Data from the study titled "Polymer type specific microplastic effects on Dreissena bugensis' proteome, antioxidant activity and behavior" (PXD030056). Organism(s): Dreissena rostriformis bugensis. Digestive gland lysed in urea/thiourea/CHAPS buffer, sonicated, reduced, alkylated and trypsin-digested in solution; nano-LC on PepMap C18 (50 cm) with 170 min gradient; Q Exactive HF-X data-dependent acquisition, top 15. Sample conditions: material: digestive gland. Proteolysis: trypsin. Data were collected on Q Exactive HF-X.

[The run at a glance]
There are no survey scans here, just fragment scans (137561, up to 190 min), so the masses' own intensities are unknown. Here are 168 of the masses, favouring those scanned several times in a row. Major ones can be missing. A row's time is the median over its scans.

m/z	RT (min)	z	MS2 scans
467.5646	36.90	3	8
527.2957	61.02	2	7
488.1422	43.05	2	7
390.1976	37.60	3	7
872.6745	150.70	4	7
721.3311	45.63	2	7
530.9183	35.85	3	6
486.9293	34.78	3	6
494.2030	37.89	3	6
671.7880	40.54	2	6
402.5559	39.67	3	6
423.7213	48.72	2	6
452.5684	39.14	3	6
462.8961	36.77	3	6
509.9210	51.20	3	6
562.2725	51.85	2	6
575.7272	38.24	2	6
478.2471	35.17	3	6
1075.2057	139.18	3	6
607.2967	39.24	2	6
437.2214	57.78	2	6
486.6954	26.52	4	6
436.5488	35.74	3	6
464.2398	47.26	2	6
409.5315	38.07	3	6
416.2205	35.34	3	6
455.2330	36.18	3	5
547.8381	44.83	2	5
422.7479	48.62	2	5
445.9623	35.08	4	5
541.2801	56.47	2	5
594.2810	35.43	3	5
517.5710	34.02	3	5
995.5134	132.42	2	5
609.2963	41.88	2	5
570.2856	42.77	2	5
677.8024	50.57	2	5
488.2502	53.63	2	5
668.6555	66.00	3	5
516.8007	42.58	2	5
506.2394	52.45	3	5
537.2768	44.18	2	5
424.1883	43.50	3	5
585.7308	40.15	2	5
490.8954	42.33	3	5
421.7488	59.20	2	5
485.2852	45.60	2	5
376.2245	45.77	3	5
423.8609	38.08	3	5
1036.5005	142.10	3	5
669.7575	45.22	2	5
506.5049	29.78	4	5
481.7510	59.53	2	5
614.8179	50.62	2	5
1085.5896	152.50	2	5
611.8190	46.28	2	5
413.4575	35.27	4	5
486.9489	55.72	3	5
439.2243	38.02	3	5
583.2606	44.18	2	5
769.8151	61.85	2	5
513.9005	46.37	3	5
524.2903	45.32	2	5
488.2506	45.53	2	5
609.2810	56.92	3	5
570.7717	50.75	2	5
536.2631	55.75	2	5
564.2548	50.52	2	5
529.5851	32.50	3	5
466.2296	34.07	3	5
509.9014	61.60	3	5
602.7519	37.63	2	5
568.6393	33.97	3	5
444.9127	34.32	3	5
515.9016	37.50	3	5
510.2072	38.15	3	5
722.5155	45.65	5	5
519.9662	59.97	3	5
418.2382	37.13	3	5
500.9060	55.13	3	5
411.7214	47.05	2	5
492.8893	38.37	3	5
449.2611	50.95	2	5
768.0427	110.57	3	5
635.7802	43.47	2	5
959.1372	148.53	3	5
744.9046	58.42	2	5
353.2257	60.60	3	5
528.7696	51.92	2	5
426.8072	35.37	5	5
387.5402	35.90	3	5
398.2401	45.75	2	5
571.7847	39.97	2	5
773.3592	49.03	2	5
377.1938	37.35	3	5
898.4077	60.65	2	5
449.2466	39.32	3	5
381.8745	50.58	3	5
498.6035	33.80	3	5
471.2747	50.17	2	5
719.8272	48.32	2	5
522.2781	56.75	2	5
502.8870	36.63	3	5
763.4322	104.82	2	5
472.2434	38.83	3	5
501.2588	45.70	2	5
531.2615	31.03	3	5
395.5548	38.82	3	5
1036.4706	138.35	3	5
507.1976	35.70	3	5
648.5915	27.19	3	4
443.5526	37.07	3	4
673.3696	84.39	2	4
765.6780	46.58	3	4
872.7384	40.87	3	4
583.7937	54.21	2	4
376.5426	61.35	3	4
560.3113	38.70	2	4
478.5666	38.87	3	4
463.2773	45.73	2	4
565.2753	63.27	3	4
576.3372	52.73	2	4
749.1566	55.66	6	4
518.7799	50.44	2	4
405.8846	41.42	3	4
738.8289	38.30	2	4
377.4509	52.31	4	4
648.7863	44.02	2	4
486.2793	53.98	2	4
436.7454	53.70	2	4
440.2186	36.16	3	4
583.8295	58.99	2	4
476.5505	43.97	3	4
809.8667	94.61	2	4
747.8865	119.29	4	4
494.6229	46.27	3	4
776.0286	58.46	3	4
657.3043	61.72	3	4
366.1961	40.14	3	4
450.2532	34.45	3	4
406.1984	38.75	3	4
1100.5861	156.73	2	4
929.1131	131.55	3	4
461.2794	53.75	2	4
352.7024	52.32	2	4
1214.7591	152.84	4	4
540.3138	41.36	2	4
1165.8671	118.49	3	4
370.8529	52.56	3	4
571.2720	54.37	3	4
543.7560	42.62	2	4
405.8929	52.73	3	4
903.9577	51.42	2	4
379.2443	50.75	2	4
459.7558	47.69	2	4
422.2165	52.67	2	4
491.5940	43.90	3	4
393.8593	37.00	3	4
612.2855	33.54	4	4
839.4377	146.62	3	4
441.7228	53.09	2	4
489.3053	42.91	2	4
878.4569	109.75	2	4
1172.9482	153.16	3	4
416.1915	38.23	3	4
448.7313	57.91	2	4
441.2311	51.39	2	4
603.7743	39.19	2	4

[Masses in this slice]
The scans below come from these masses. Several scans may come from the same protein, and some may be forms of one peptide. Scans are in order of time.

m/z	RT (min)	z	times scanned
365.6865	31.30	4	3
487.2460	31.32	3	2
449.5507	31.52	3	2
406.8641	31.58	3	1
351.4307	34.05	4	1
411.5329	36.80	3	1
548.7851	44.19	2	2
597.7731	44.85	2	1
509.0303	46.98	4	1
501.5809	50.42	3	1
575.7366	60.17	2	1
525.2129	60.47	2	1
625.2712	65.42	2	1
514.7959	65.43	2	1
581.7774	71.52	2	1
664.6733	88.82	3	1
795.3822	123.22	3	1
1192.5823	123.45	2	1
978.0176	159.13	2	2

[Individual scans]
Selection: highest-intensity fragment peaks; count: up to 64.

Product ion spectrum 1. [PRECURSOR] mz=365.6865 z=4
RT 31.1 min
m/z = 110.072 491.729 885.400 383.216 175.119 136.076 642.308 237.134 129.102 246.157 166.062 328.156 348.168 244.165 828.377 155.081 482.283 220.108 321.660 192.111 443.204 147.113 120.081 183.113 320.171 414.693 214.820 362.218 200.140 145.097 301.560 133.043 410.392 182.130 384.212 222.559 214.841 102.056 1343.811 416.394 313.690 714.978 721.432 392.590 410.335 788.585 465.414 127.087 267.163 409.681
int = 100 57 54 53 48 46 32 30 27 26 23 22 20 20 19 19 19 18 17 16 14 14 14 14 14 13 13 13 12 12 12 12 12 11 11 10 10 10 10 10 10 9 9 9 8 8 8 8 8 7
Likeliest peptide: IQVHPGGEC(cam)VHAR 99%
Fragment ions:
  175.119 y1
  246.157 y2
  383.216 y3
  192.111 y3++
  482.283 y4
  642.308 y5
  321.660 y5++
  828.377 y7
  414.693 y7++
  885.400 y8
  443.204 y8++
  491.729 y9++
  328.156 y9+++
  127.087 internal PG-CO
  155.081 internal PG
  237.134 internal VH
  102.056 E immonium
  110.072 H immonium
  133.043 C(cam) immonium

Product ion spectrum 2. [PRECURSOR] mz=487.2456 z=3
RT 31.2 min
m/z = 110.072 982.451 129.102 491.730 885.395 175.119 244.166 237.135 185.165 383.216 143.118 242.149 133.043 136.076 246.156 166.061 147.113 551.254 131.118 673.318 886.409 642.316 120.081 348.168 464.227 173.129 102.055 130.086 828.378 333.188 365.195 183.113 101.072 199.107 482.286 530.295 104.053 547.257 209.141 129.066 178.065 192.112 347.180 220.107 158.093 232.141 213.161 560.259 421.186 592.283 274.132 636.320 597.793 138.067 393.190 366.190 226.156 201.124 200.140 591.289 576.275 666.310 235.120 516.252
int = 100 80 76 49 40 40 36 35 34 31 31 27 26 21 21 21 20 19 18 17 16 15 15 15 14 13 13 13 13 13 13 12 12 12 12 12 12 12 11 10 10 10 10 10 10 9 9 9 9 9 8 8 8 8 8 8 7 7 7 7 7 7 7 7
Same neutral mass as scan 1, in a different charge state and at about the same time. Shared peaks include that scan's y2, y3, y3++, y4, y5, y7, y8 and y9++.
Likeliest peptide: IQVHPGGEC(cam)VHAR 99%
Fragment ions:
  175.119 y1
  246.156 y2
  383.216 y3
  192.112 y3++
  482.286 y4
  642.316 y5
  828.378 y7
  885.395 y8
  982.451 y9
  491.730 y9++
  560.259 y10++
  242.149 b2
  158.093 y1-NH3
  366.190 y3-NH3
  551.254 y10-H2O++
  209.141 internal VH-CO
  235.120 internal HP
  237.135 internal VH
  365.195 internal QVH
  101.072 Q immonium
  102.055 E immonium
  110.072 H immonium
  133.043 C(cam) immonium

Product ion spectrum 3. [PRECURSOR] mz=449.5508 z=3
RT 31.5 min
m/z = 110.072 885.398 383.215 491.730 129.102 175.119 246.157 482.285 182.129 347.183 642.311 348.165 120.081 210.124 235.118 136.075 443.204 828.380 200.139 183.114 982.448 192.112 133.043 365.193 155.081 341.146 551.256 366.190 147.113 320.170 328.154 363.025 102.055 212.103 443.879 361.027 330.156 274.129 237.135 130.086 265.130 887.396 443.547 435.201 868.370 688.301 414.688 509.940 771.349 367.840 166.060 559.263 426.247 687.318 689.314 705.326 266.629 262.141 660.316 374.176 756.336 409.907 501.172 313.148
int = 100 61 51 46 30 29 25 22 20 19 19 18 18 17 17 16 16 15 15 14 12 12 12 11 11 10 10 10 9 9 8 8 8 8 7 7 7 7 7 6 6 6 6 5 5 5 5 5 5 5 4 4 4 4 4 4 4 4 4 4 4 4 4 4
Compared with scan 2, this peptide measures about 113.08 Da lighter. Shared peaks include scan 2's y3, y3++, y4, y5, y7, y8, y9 and y9++.
Likeliest peptide: QVHPGGEC(cam)VHAR 99%
Fragment ions:
  175.119 y1
  246.157 y2
  383.215 y3
  192.112 y3++
  482.285 y4
  642.311 y5
  771.349 y6
  828.380 y7
  414.688 y7++
  885.398 y8
  443.204 y8++
  982.448 y9
  491.730 y9++
  328.154 y9+++
  365.193 b3
  705.326 b7
  551.256 b10++
  366.190 y3-NH3
  313.148 y5-NH3++
  868.370 y8-NH3
  210.124 b2-H2O
  347.183 b3-H2O
  348.165 b3-NH3
  559.263 b6-NH3
  687.318 b7-H2O
  688.301 b7-NH3
  200.139 a2
  443.547 parent-H2O+++
  443.879 parent-NH3+++
  155.081 internal PG
  212.103 internal PGG
  235.118 internal HP
  237.135 internal VH
  341.146 internal PGGE
  102.055 E immonium
  110.072 H immonium
  133.043 C(cam) immonium

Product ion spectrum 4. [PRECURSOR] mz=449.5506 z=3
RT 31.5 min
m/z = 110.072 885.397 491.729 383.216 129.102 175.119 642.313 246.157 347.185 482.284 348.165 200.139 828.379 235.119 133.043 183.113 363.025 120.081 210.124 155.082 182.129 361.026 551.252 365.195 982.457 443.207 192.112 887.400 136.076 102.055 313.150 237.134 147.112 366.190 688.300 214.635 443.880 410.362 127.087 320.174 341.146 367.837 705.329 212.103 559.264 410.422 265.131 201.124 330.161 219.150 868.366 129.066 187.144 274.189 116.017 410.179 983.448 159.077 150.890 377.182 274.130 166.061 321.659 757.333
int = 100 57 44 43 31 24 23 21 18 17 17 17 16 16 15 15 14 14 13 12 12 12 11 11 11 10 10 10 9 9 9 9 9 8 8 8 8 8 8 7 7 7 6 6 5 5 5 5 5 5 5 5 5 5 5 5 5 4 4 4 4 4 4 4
The same precursor as scan 3 and at about the same time. Recurring here: that scan's y3++, y4, y5, y7, y8, y8++, y9 and y9++.
Likeliest peptide: QVHPGGEC(cam)VHAR 99%
Fragment ions:
  175.119 y1
  246.157 y2
  383.216 y3
  192.112 y3++
  482.284 y4
  642.313 y5
  321.659 y5++
  828.379 y7
  885.397 y8
  443.207 y8++
  982.457 y9
  491.729 y9++
  365.195 b3
  705.329 b7
  551.252 b10++
  366.190 y3-NH3
  313.150 y5-NH3++
  377.182 y6-H2O++
  868.366 y8-NH3
  210.124 b2-H2O
  347.185 b3-H2O
  348.165 b3-NH3
  559.264 b6-NH3
  688.300 b7-NH3
  200.139 a2
  443.880 parent-NH3+++
  127.087 internal PG-CO
  155.082 internal PG
  212.103 internal PGG
  235.119 internal HP
  237.134 internal VH
  341.146 internal PGGE
  102.055 E immonium
  110.072 H immonium
  133.043 C(cam) immonium

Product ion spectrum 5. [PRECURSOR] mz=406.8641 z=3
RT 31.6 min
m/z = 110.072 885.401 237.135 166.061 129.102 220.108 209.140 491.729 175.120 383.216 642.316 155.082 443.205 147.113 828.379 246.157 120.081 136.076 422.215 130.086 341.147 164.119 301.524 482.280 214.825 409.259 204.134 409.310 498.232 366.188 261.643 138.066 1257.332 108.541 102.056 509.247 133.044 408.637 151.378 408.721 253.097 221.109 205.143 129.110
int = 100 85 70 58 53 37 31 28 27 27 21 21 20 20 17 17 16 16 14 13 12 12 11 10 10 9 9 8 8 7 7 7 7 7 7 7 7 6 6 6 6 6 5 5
Against scan 4, the neutral mass is about 128.06 Da lighter. The peaks in common include that scan's y2, y3, y4, y5, y7, y8, y8++ and y9++. Shifted by that mass: scan 4's b3 to 237.135 (b2 here).
Likeliest peptide: VHPGGEC(cam)VHAR 99%
Fragment ions:
  175.120 y1
  246.157 y2
  383.216 y3
  482.280 y4
  642.316 y5
  828.379 y7
  885.401 y8
  443.205 y8++
  491.729 y9++
  237.135 b2
  366.188 y3-NH3
  209.140 a2
  155.082 internal PG
  341.147 internal PGGE
  102.056 E immonium
  110.072 H immonium
  133.044 C(cam) immonium

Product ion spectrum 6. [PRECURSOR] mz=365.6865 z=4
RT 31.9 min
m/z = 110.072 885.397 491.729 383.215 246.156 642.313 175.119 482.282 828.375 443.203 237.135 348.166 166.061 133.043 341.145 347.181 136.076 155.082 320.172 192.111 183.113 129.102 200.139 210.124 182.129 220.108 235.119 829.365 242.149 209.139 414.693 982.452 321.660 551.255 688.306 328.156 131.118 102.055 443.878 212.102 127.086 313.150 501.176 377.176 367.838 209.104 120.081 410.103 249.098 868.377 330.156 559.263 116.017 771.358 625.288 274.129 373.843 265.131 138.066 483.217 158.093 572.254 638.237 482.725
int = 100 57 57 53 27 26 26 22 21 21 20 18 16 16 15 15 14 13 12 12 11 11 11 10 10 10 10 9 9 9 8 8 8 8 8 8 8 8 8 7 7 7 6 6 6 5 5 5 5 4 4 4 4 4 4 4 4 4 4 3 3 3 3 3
The same precursor as scan 1. The peaks in common include that scan's y5, y5++, y7, y7++, y8, y8++, y9++ and y9+++.
Likeliest peptide: IQVHPGGEC(cam)VHAR 99%
Fragment ions:
  175.119 y1
  246.156 y2
  383.215 y3
  192.111 y3++
  482.282 y4
  642.313 y5
  321.660 y5++
  771.358 y6
  828.375 y7
  414.693 y7++
  885.397 y8
  443.203 y8++
  982.452 y9
  491.729 y9++
  328.156 y9+++
  373.843 y10+++
  242.149 b2
  158.093 y1-NH3
  625.288 y5-NH3
  313.150 y5-NH3++
  377.176 y6-H2O++
  868.377 y8-NH3
  482.725 y9-H2O++
  483.217 y9-NH3++
  551.255 y10-H2O++
  127.086 internal PG-CO
  155.082 internal PG
  209.104 internal HA
  209.139 internal VH-CO
  212.102 internal PGG
  235.119 internal HP
  237.135 internal VH
  341.145 internal PGGE
  501.176 internal PGGEC(cam)
  102.055 E immonium
  110.072 H immonium
  133.043 C(cam) immonium

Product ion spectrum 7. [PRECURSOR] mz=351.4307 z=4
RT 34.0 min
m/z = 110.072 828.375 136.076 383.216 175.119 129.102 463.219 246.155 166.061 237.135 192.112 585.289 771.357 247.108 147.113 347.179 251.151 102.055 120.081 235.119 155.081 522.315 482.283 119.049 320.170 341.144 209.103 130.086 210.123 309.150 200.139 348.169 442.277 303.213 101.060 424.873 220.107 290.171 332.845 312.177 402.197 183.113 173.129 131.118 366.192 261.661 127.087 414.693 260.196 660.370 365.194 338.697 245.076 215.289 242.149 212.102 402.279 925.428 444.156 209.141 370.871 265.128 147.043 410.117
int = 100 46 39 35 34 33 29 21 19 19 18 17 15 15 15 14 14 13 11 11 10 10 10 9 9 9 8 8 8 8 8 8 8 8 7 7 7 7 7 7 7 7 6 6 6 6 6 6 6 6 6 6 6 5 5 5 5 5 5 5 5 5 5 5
Relative to scan 2, this peptide measures about 57.02 Da lighter. Shared peaks include scan 2's b2, y1, y2, y3, y3++ and y4. Shifted by that mass, divided by the ion's charge: that scan's y5 to 585.289, y7 to 771.357, y8 to 828.375, y9 to 925.428, y9++ to 463.219.
Likeliest peptide: IQVHPGGECVHAR 99%
Fragment ions:
  175.119 y1
  246.155 y2
  383.216 y3
  192.112 y3++
  482.283 y4
  585.289 y5
  771.357 y7
  828.375 y8
  414.693 y8++
  925.428 y9
  463.219 y9++
  309.150 y9+++
  242.149 b2
  366.192 y3-NH3
  127.087 internal PG-CO
  155.081 internal PG
  209.103 internal HA
  209.141 internal VH-CO
  212.102 internal PGG
  235.119 internal HP
  237.135 internal VH
  341.144 internal PGGE
  365.194 internal QVH
  444.156 internal PGGEC
  102.055 E immonium
  110.072 H immonium

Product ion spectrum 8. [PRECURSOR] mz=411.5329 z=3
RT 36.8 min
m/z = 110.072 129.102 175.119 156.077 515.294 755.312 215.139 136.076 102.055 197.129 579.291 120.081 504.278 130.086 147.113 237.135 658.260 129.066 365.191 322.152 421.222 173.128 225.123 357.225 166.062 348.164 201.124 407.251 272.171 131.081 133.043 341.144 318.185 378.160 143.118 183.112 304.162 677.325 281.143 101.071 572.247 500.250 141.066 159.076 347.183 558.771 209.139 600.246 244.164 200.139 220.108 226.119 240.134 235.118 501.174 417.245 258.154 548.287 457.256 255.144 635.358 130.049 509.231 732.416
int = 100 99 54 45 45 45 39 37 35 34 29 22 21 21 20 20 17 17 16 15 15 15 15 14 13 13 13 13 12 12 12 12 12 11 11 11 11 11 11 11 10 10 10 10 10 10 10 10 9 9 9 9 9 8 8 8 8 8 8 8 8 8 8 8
Against scan 7, the neutral mass is about 170.12 Da lighter. Moved by the same mass, divided by the ion's charge: scan 7's y8 to 658.260 (y6 here), y9 to 755.312 (y7 here), y9++ to 378.160 (y7++ here).
Likeliest peptide: IQVHPGGEC(cam)VH 70%
Fragment ions:
  156.077 y1
  255.144 y2
  658.260 y6
  755.312 y7
  378.160 y7++
  237.135 y2-H2O
  225.123 b2-NH3
  341.144 internal PGGE
  365.191 internal QVH
  501.174 internal PGGEC(cam)
  600.246 internal PGGEC(cam)V
  101.071 Q immonium
  102.055 E immonium
  110.072 H immonium
  133.043 C(cam) immonium

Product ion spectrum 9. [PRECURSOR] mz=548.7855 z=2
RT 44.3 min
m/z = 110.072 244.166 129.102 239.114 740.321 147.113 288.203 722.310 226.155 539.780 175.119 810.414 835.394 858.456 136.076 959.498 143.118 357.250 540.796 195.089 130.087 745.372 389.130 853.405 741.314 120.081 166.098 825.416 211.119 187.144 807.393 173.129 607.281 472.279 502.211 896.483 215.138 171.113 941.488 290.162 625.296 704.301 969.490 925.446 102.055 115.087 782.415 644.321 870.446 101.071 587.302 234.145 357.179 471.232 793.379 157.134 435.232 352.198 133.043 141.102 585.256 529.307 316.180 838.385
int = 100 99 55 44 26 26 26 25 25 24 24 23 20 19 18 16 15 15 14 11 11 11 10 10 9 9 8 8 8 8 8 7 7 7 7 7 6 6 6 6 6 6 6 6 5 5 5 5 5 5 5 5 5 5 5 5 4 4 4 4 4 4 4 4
Likeliest peptide: HTLTGDDLPK 99%
Fragment ions:
  147.113 y1
  244.166 y2
  357.250 y3
  472.279 y4
  587.302 y5
  644.321 y6
  745.372 y7
  858.456 y8
  959.498 y9
  239.114 b2
  352.198 b3
  625.296 b6
  740.321 b7
  853.405 b8
  129.102 y1-H2O
  130.087 y1-NH3
  226.155 y2-H2O
  941.488 y9-H2O
  435.232 b4-H2O
  607.281 b6-H2O
  722.310 b7-H2O
  835.394 b8-H2O
  211.119 a2
  539.780 parent-H2O++
  187.144 internal TL-CO
  215.138 internal TL
  389.130 internal TGDD
  110.072 H immonium

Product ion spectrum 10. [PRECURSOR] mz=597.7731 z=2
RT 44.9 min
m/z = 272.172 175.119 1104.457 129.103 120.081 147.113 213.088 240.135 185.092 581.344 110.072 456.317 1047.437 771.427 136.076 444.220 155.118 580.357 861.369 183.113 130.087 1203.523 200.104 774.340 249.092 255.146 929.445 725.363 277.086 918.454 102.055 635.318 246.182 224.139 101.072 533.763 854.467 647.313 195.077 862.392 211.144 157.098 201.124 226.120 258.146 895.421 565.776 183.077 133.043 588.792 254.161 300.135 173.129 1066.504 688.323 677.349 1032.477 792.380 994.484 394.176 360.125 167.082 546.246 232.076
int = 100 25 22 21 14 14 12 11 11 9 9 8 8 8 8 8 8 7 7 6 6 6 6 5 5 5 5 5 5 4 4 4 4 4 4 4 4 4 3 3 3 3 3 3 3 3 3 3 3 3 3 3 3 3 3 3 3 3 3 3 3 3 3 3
Likeliest peptide: M(ox)EM(ox)GEEPLVK 90%
Fragment ions:
  147.113 y1
  246.182 y2
  456.317 y4
  771.427 y7
  918.454 y8
  277.086 b2
  129.103 y1-H2O
  130.087 y1-NH3
  854.467 y8-CH4SO
  213.088 b2-CH4SO
  360.125 b3-CH4SO
  249.092 a2
  565.776 parent-CH4SO++
  102.055 E immonium

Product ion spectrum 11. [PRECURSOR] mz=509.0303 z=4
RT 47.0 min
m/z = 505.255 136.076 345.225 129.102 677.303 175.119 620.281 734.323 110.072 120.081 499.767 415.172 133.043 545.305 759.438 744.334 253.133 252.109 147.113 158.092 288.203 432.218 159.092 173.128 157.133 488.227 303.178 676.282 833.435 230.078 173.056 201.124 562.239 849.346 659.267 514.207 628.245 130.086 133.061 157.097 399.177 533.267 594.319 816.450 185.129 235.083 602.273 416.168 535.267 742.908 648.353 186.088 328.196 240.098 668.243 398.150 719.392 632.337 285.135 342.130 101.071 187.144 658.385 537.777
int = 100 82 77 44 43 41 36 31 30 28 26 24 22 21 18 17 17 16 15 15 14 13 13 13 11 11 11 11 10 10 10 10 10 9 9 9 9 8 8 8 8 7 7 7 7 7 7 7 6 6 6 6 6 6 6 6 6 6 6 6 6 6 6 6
Likeliest peptide: not identified
A peptide near this m/z would explain some peaks: YNHFNDGGDC(cam)GLR, charge 3, m/z 508.88; its peaks: y1 175.119, y2 288.203, y3 345.225, b3 415.172, y4 505.255, b4 562.239, y5 620.281, b5 676.282, y6 677.303, y7 734.323

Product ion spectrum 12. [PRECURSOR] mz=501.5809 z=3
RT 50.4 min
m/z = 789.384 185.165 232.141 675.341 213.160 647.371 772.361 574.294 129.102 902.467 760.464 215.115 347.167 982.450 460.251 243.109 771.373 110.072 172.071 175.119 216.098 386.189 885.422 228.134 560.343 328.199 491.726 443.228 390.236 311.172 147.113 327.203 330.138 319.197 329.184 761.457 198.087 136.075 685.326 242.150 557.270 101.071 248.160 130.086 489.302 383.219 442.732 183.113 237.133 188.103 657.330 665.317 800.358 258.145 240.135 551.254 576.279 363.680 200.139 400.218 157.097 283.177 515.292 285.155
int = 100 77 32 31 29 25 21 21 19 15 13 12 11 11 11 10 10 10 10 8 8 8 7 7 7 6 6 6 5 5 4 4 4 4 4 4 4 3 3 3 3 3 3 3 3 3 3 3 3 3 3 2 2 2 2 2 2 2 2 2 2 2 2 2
Likeliest peptide: NGLSAGGRDGLSADGR 90%
Fragment ions:
  175.119 y1
  232.141 y2
  347.167 y3
  675.341 y7
  172.071 b2
  285.155 b3
  443.228 b5
  557.270 b7
  885.422 b10
  215.115 y2-NH3
  330.138 y3-NH3
  657.330 y7-H2O
  772.361 y8-H2O
  198.087 internal SAG-H2O
  216.098 internal SAG
  240.135 internal GLS-H2O
  258.145 internal GLS
  329.184 internal GLSA

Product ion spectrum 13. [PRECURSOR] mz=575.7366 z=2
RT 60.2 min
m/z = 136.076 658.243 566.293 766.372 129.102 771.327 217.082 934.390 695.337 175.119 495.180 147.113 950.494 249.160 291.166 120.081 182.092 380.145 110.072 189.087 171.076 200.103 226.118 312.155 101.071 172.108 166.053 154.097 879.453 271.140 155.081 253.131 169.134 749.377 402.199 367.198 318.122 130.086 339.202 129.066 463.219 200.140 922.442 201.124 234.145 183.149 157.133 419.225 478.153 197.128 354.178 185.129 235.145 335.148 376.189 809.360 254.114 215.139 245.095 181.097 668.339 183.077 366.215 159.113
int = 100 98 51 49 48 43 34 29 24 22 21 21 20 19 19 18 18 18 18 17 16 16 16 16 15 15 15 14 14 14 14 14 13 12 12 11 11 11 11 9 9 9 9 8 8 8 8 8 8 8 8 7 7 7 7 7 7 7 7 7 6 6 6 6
Likeliest peptide: TDYIYC(cam)C(cam)R 99%
Fragment ions:
  175.119 y1
  335.148 y2
  495.180 y3
  658.243 y4
  771.327 y5
  934.390 y6
  217.082 b2
  380.145 b3
  318.122 y2-NH3
  478.153 y3-NH3
  189.087 a2
  136.076 Y immonium

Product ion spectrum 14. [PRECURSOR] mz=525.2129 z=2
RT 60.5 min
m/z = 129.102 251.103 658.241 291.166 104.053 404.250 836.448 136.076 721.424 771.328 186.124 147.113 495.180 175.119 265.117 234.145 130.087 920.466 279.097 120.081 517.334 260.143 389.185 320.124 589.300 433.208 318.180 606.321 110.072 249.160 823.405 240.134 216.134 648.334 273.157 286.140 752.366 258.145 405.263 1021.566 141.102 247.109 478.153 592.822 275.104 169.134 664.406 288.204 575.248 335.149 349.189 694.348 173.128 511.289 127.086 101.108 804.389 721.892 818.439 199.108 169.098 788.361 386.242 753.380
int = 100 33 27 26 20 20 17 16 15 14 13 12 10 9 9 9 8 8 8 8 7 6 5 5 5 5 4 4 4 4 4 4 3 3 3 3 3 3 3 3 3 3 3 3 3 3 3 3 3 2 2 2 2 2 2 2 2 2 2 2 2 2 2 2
Relative to scan 13, this peptide measures about 101.05 Da lighter. Shared peaks include scan 13's y1, y2, y3, y4 and y5. Moved by the same mass: scan 13's b3 to 279.097 (b2 here).
Likeliest peptide: DYIYC(cam)C(cam)R 99%
Fragment ions:
  175.119 y1
  335.149 y2
  495.180 y3
  658.241 y4
  771.328 y5
  279.097 b2
  478.153 y3-NH3
  251.103 a2
  136.076 Y immonium

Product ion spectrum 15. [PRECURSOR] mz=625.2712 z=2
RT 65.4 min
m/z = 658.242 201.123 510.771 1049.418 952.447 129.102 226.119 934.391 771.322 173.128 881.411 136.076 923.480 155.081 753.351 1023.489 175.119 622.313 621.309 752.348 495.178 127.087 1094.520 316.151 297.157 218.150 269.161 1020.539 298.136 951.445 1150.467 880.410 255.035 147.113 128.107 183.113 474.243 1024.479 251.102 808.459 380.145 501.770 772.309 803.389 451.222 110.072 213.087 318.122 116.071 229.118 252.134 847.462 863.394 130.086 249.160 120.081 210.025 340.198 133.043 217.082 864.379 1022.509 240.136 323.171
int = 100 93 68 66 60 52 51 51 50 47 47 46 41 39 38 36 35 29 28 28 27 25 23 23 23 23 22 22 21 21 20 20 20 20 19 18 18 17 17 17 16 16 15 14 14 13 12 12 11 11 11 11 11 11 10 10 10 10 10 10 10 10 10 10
Against scan 13, the neutral mass is about 99.07 Da heavier. The peaks in common include that scan's y1, y3, y4, y5 and y6. Shifted by that mass: that scan's b2 to 316.151 (b3 here).
Likeliest peptide: VTDYIYC(cam)C(cam)R 99%
Fragment ions:
  175.119 y1
  495.178 y3
  658.242 y4
  771.322 y5
  934.391 y6
  1049.418 y7
  1150.467 y8
  201.123 b2
  316.151 b3
  318.122 y2-NH3
  183.113 b2-H2O
  298.136 b3-H2O
  173.128 a2
  380.145 internal TDY
  133.043 C(cam) immonium
  136.076 Y immonium
Probably co-isolated: GPAAAQMFGNAGR, charge 2, m/z 624.30; its peaks: b2 155.081, b3 226.119, b4 297.157, y5 474.243, y6 621.309, y7 752.348, y8 880.410, y9 951.445

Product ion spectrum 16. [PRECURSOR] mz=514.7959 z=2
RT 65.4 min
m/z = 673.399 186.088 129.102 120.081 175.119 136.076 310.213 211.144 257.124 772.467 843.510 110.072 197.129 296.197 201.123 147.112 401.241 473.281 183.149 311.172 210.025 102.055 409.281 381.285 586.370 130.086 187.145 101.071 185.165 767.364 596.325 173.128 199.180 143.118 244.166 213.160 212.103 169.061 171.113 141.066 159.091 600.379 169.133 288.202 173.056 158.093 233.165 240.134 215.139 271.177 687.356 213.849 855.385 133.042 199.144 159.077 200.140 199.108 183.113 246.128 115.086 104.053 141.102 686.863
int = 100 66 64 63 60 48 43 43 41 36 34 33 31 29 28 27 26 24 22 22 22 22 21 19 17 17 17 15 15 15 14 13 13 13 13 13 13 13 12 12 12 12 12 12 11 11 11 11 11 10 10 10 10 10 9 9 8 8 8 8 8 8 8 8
Likeliest peptide: ANAVSLAINR 95%
Fragment ions:
  175.119 y1
  473.281 y4
  586.370 y5
  673.399 y6
  772.467 y7
  843.510 y8
  186.088 b2
  257.124 b3
  169.061 b2-NH3
  158.093 a2

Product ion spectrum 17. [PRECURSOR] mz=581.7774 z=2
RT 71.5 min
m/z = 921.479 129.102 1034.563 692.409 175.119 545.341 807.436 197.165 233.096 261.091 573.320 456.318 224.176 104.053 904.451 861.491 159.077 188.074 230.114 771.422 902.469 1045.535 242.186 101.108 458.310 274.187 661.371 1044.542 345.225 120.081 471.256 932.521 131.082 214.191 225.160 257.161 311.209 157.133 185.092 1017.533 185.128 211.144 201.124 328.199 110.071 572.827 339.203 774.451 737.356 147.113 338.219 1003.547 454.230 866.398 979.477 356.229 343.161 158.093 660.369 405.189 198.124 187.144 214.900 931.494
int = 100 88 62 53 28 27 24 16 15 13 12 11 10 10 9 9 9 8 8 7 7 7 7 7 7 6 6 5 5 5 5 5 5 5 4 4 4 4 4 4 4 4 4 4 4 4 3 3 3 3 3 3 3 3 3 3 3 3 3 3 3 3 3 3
Relative to scan 10, this peptide measures about 31.99 Da lighter. Shared peaks include scan 10's y1, y4 and y7.
Likeliest peptide: MEMGEEPLVK 90%
Fragment ions:
  147.113 y1
  456.318 y4
  771.422 y7
  902.469 y8
  261.091 b2
  129.102 y1-H2O
  233.096 a2
  101.108 K immonium
  104.053 M immonium
Probably co-isolated: KLNDFSLAVR, charge 2, m/z 581.83; its peaks: y1 175.119, b2 242.186, y2 274.187, y3 345.225, b3 356.229, y4 458.310, b4 471.256, y5 545.341, y6 692.409, y7 807.436, y8 921.479, y9 1034.563

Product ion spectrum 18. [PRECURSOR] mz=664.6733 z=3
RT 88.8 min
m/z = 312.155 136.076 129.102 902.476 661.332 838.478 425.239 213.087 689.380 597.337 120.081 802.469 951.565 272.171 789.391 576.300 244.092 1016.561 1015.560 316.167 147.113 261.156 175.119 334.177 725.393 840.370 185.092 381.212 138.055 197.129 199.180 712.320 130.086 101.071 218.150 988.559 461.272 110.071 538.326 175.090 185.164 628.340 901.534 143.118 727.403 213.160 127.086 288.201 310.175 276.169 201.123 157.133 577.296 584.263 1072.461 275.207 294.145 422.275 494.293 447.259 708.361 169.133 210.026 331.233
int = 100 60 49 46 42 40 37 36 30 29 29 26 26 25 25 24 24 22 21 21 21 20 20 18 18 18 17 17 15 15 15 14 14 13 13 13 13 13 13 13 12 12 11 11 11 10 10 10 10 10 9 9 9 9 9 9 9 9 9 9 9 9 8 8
Likeliest peptide: no confident match

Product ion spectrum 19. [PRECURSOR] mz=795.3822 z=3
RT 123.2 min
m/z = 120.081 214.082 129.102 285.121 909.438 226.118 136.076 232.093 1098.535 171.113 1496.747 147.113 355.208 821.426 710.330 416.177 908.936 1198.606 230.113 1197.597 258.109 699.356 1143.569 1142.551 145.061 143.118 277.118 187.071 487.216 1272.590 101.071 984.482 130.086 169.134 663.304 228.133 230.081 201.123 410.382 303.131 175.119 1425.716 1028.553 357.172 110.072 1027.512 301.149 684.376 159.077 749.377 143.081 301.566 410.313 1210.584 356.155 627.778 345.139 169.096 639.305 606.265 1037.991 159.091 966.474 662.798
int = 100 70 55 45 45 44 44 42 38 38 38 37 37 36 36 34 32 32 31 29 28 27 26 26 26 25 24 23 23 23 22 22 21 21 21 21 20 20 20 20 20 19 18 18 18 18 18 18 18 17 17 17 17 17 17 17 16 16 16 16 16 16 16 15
Likeliest peptide: SGSAADTQAVADIVNYHLNFYK 90%
Fragment ions:
  147.113 y1
  684.376 y5
  821.426 y6
  984.482 y7
  1098.535 y8
  1197.597 y9
  1425.716 y11
  1496.747 y12
  145.061 b2
  232.093 b3
  303.131 b4
  1037.991 b20++
  129.102 y1-H2O
  130.086 y1-NH3
  214.082 b3-H2O
  285.121 b4-H2O
  356.155 b5-H2O
  230.113 internal SAA
  258.109 internal AAD
  301.149 internal TQA
  345.139 internal DTQ
  416.177 internal ADTQ
  101.071 Q immonium
  110.072 H immonium
  120.081 F immonium
  136.076 Y immonium
  1198.606 y9 M+1

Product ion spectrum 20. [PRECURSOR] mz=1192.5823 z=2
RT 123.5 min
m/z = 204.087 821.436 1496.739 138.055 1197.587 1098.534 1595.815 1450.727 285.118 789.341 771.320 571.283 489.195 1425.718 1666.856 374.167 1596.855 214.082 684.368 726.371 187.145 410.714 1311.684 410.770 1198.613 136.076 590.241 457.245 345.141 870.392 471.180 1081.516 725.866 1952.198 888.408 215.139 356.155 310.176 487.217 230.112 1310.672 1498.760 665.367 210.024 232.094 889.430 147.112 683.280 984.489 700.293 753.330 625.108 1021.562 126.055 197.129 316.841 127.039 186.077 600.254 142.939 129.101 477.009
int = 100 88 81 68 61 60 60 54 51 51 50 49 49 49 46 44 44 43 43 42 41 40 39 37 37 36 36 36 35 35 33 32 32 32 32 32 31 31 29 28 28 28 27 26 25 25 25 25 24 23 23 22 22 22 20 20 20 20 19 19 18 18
Same neutral mass as scan 19, in a different charge state and at about the same time. The peaks in common include that scan's y1, y5, y6, y7, y8, y9, y11 and y12.
Likeliest peptide: SGSAADTQAVADIVNYHLNFYK 99%
Fragment ions:
  147.112 y1
  310.176 y2
  457.245 y3
  571.283 y4
  684.368 y5
  821.436 y6
  984.489 y7
  1098.534 y8
  1197.587 y9
  1310.672 y10
  1425.718 y11
  1496.739 y12
  1595.815 y13
  1666.856 y14
  232.094 b3
  374.167 b5
  489.195 b6
  590.241 b7
  789.341 b9
  888.408 b10
  129.101 y1-H2O
  1081.516 y8-NH3
  214.082 b3-H2O
  285.118 b4-H2O
  356.155 b5-H2O
  471.180 b6-H2O
  700.293 b8-H2O
  771.320 b9-H2O
  870.392 b10-H2O
  230.112 internal TQ
  345.141 internal DTQ
  136.076 Y immonium
  1311.684 y10 M+1

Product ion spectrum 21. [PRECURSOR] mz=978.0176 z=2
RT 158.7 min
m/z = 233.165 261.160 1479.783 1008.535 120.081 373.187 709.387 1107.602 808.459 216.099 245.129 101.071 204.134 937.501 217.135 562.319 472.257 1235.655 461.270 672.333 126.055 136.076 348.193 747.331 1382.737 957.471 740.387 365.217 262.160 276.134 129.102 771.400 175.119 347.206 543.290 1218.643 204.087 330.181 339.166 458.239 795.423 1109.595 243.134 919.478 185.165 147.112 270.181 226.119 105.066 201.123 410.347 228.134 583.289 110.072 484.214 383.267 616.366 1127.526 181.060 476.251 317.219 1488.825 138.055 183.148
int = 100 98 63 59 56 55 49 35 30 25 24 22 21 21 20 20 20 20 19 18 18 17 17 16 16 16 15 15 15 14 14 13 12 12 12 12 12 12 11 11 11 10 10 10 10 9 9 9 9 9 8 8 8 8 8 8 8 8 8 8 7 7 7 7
Likeliest peptide: not identified

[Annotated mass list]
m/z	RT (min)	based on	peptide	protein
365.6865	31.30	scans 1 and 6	IQVHPGGEC(cam)VHAR	Cystatin domain-containing protein (A0A9D4CI23)
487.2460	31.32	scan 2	IQVHPGGEC(cam)VHAR	Cystatin domain-containing protein (A0A9D4CI23)
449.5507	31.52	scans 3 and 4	QVHPGGEC(cam)VHAR	Cystatin domain-containing protein (A0A9D4CI23)
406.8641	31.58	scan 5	VHPGGEC(cam)VHAR	Cystatin domain-containing protein (A0A9D4CI23)
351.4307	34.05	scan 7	IQVHPGGECVHAR	Cystatin domain-containing protein (A0A9D4CI23)
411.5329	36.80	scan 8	IQVHPGGEC(cam)VH (uncertain)	Cystatin domain-containing protein (A0A9D4CI23), if the peptide is right
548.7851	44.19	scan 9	HTLTGDDLPK	Proteasome subunit beta (A0A9D4GT30)
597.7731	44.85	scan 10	M(ox)EM(ox)GEEPLVK	Proteasome subunit beta (A0A9D4GT30)
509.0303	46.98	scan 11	unlabelled	-
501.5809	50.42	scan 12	NGLSAGGRDGLSADGR	-
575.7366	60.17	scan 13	TDYIYC(cam)C(cam)R	Proteasome subunit beta (A0A9D4GT30)
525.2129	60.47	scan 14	DYIYC(cam)C(cam)R	Proteasome subunit beta (A0A9D4GT30)
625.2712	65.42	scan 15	VTDYIYC(cam)C(cam)R	Proteasome subunit beta (A0A9D4GT30)
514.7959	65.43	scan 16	ANAVSLAINR	Proteasome subunit beta (A0A9D4GT30)
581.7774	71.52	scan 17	MEMGEEPLVK	Proteasome subunit beta (A0A9D4GT30)
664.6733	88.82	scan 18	unlabelled	-
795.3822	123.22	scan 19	SGSAADTQAVADIVNYHLNFYK	Proteasome subunit beta (A0A9D4GT30)
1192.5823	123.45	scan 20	SGSAADTQAVADIVNYHLNFYK	Proteasome subunit beta (A0A9D4GT30)
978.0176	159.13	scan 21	unlabelled	-

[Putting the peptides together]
- Scans 1, 2, 3, 4, 5, 6 and 7: 3 peptides of Cystatin domain-containing protein (DPMN_051146, A0A9D4CI23, Dreissena polymorpha). These scans cover residues 61-73 of its 105 residues. Scan 8 may belong here too.
- Scans 9, 10, 13, 14, 15, 16, 17, 19 and 20: 7 peptides of Proteasome subunit beta (DPMN_124195, A0A9D4GT30, Dreissena polymorpha). These scans cover residues 71-111, 191-200 and 221-230 of its 235 residues.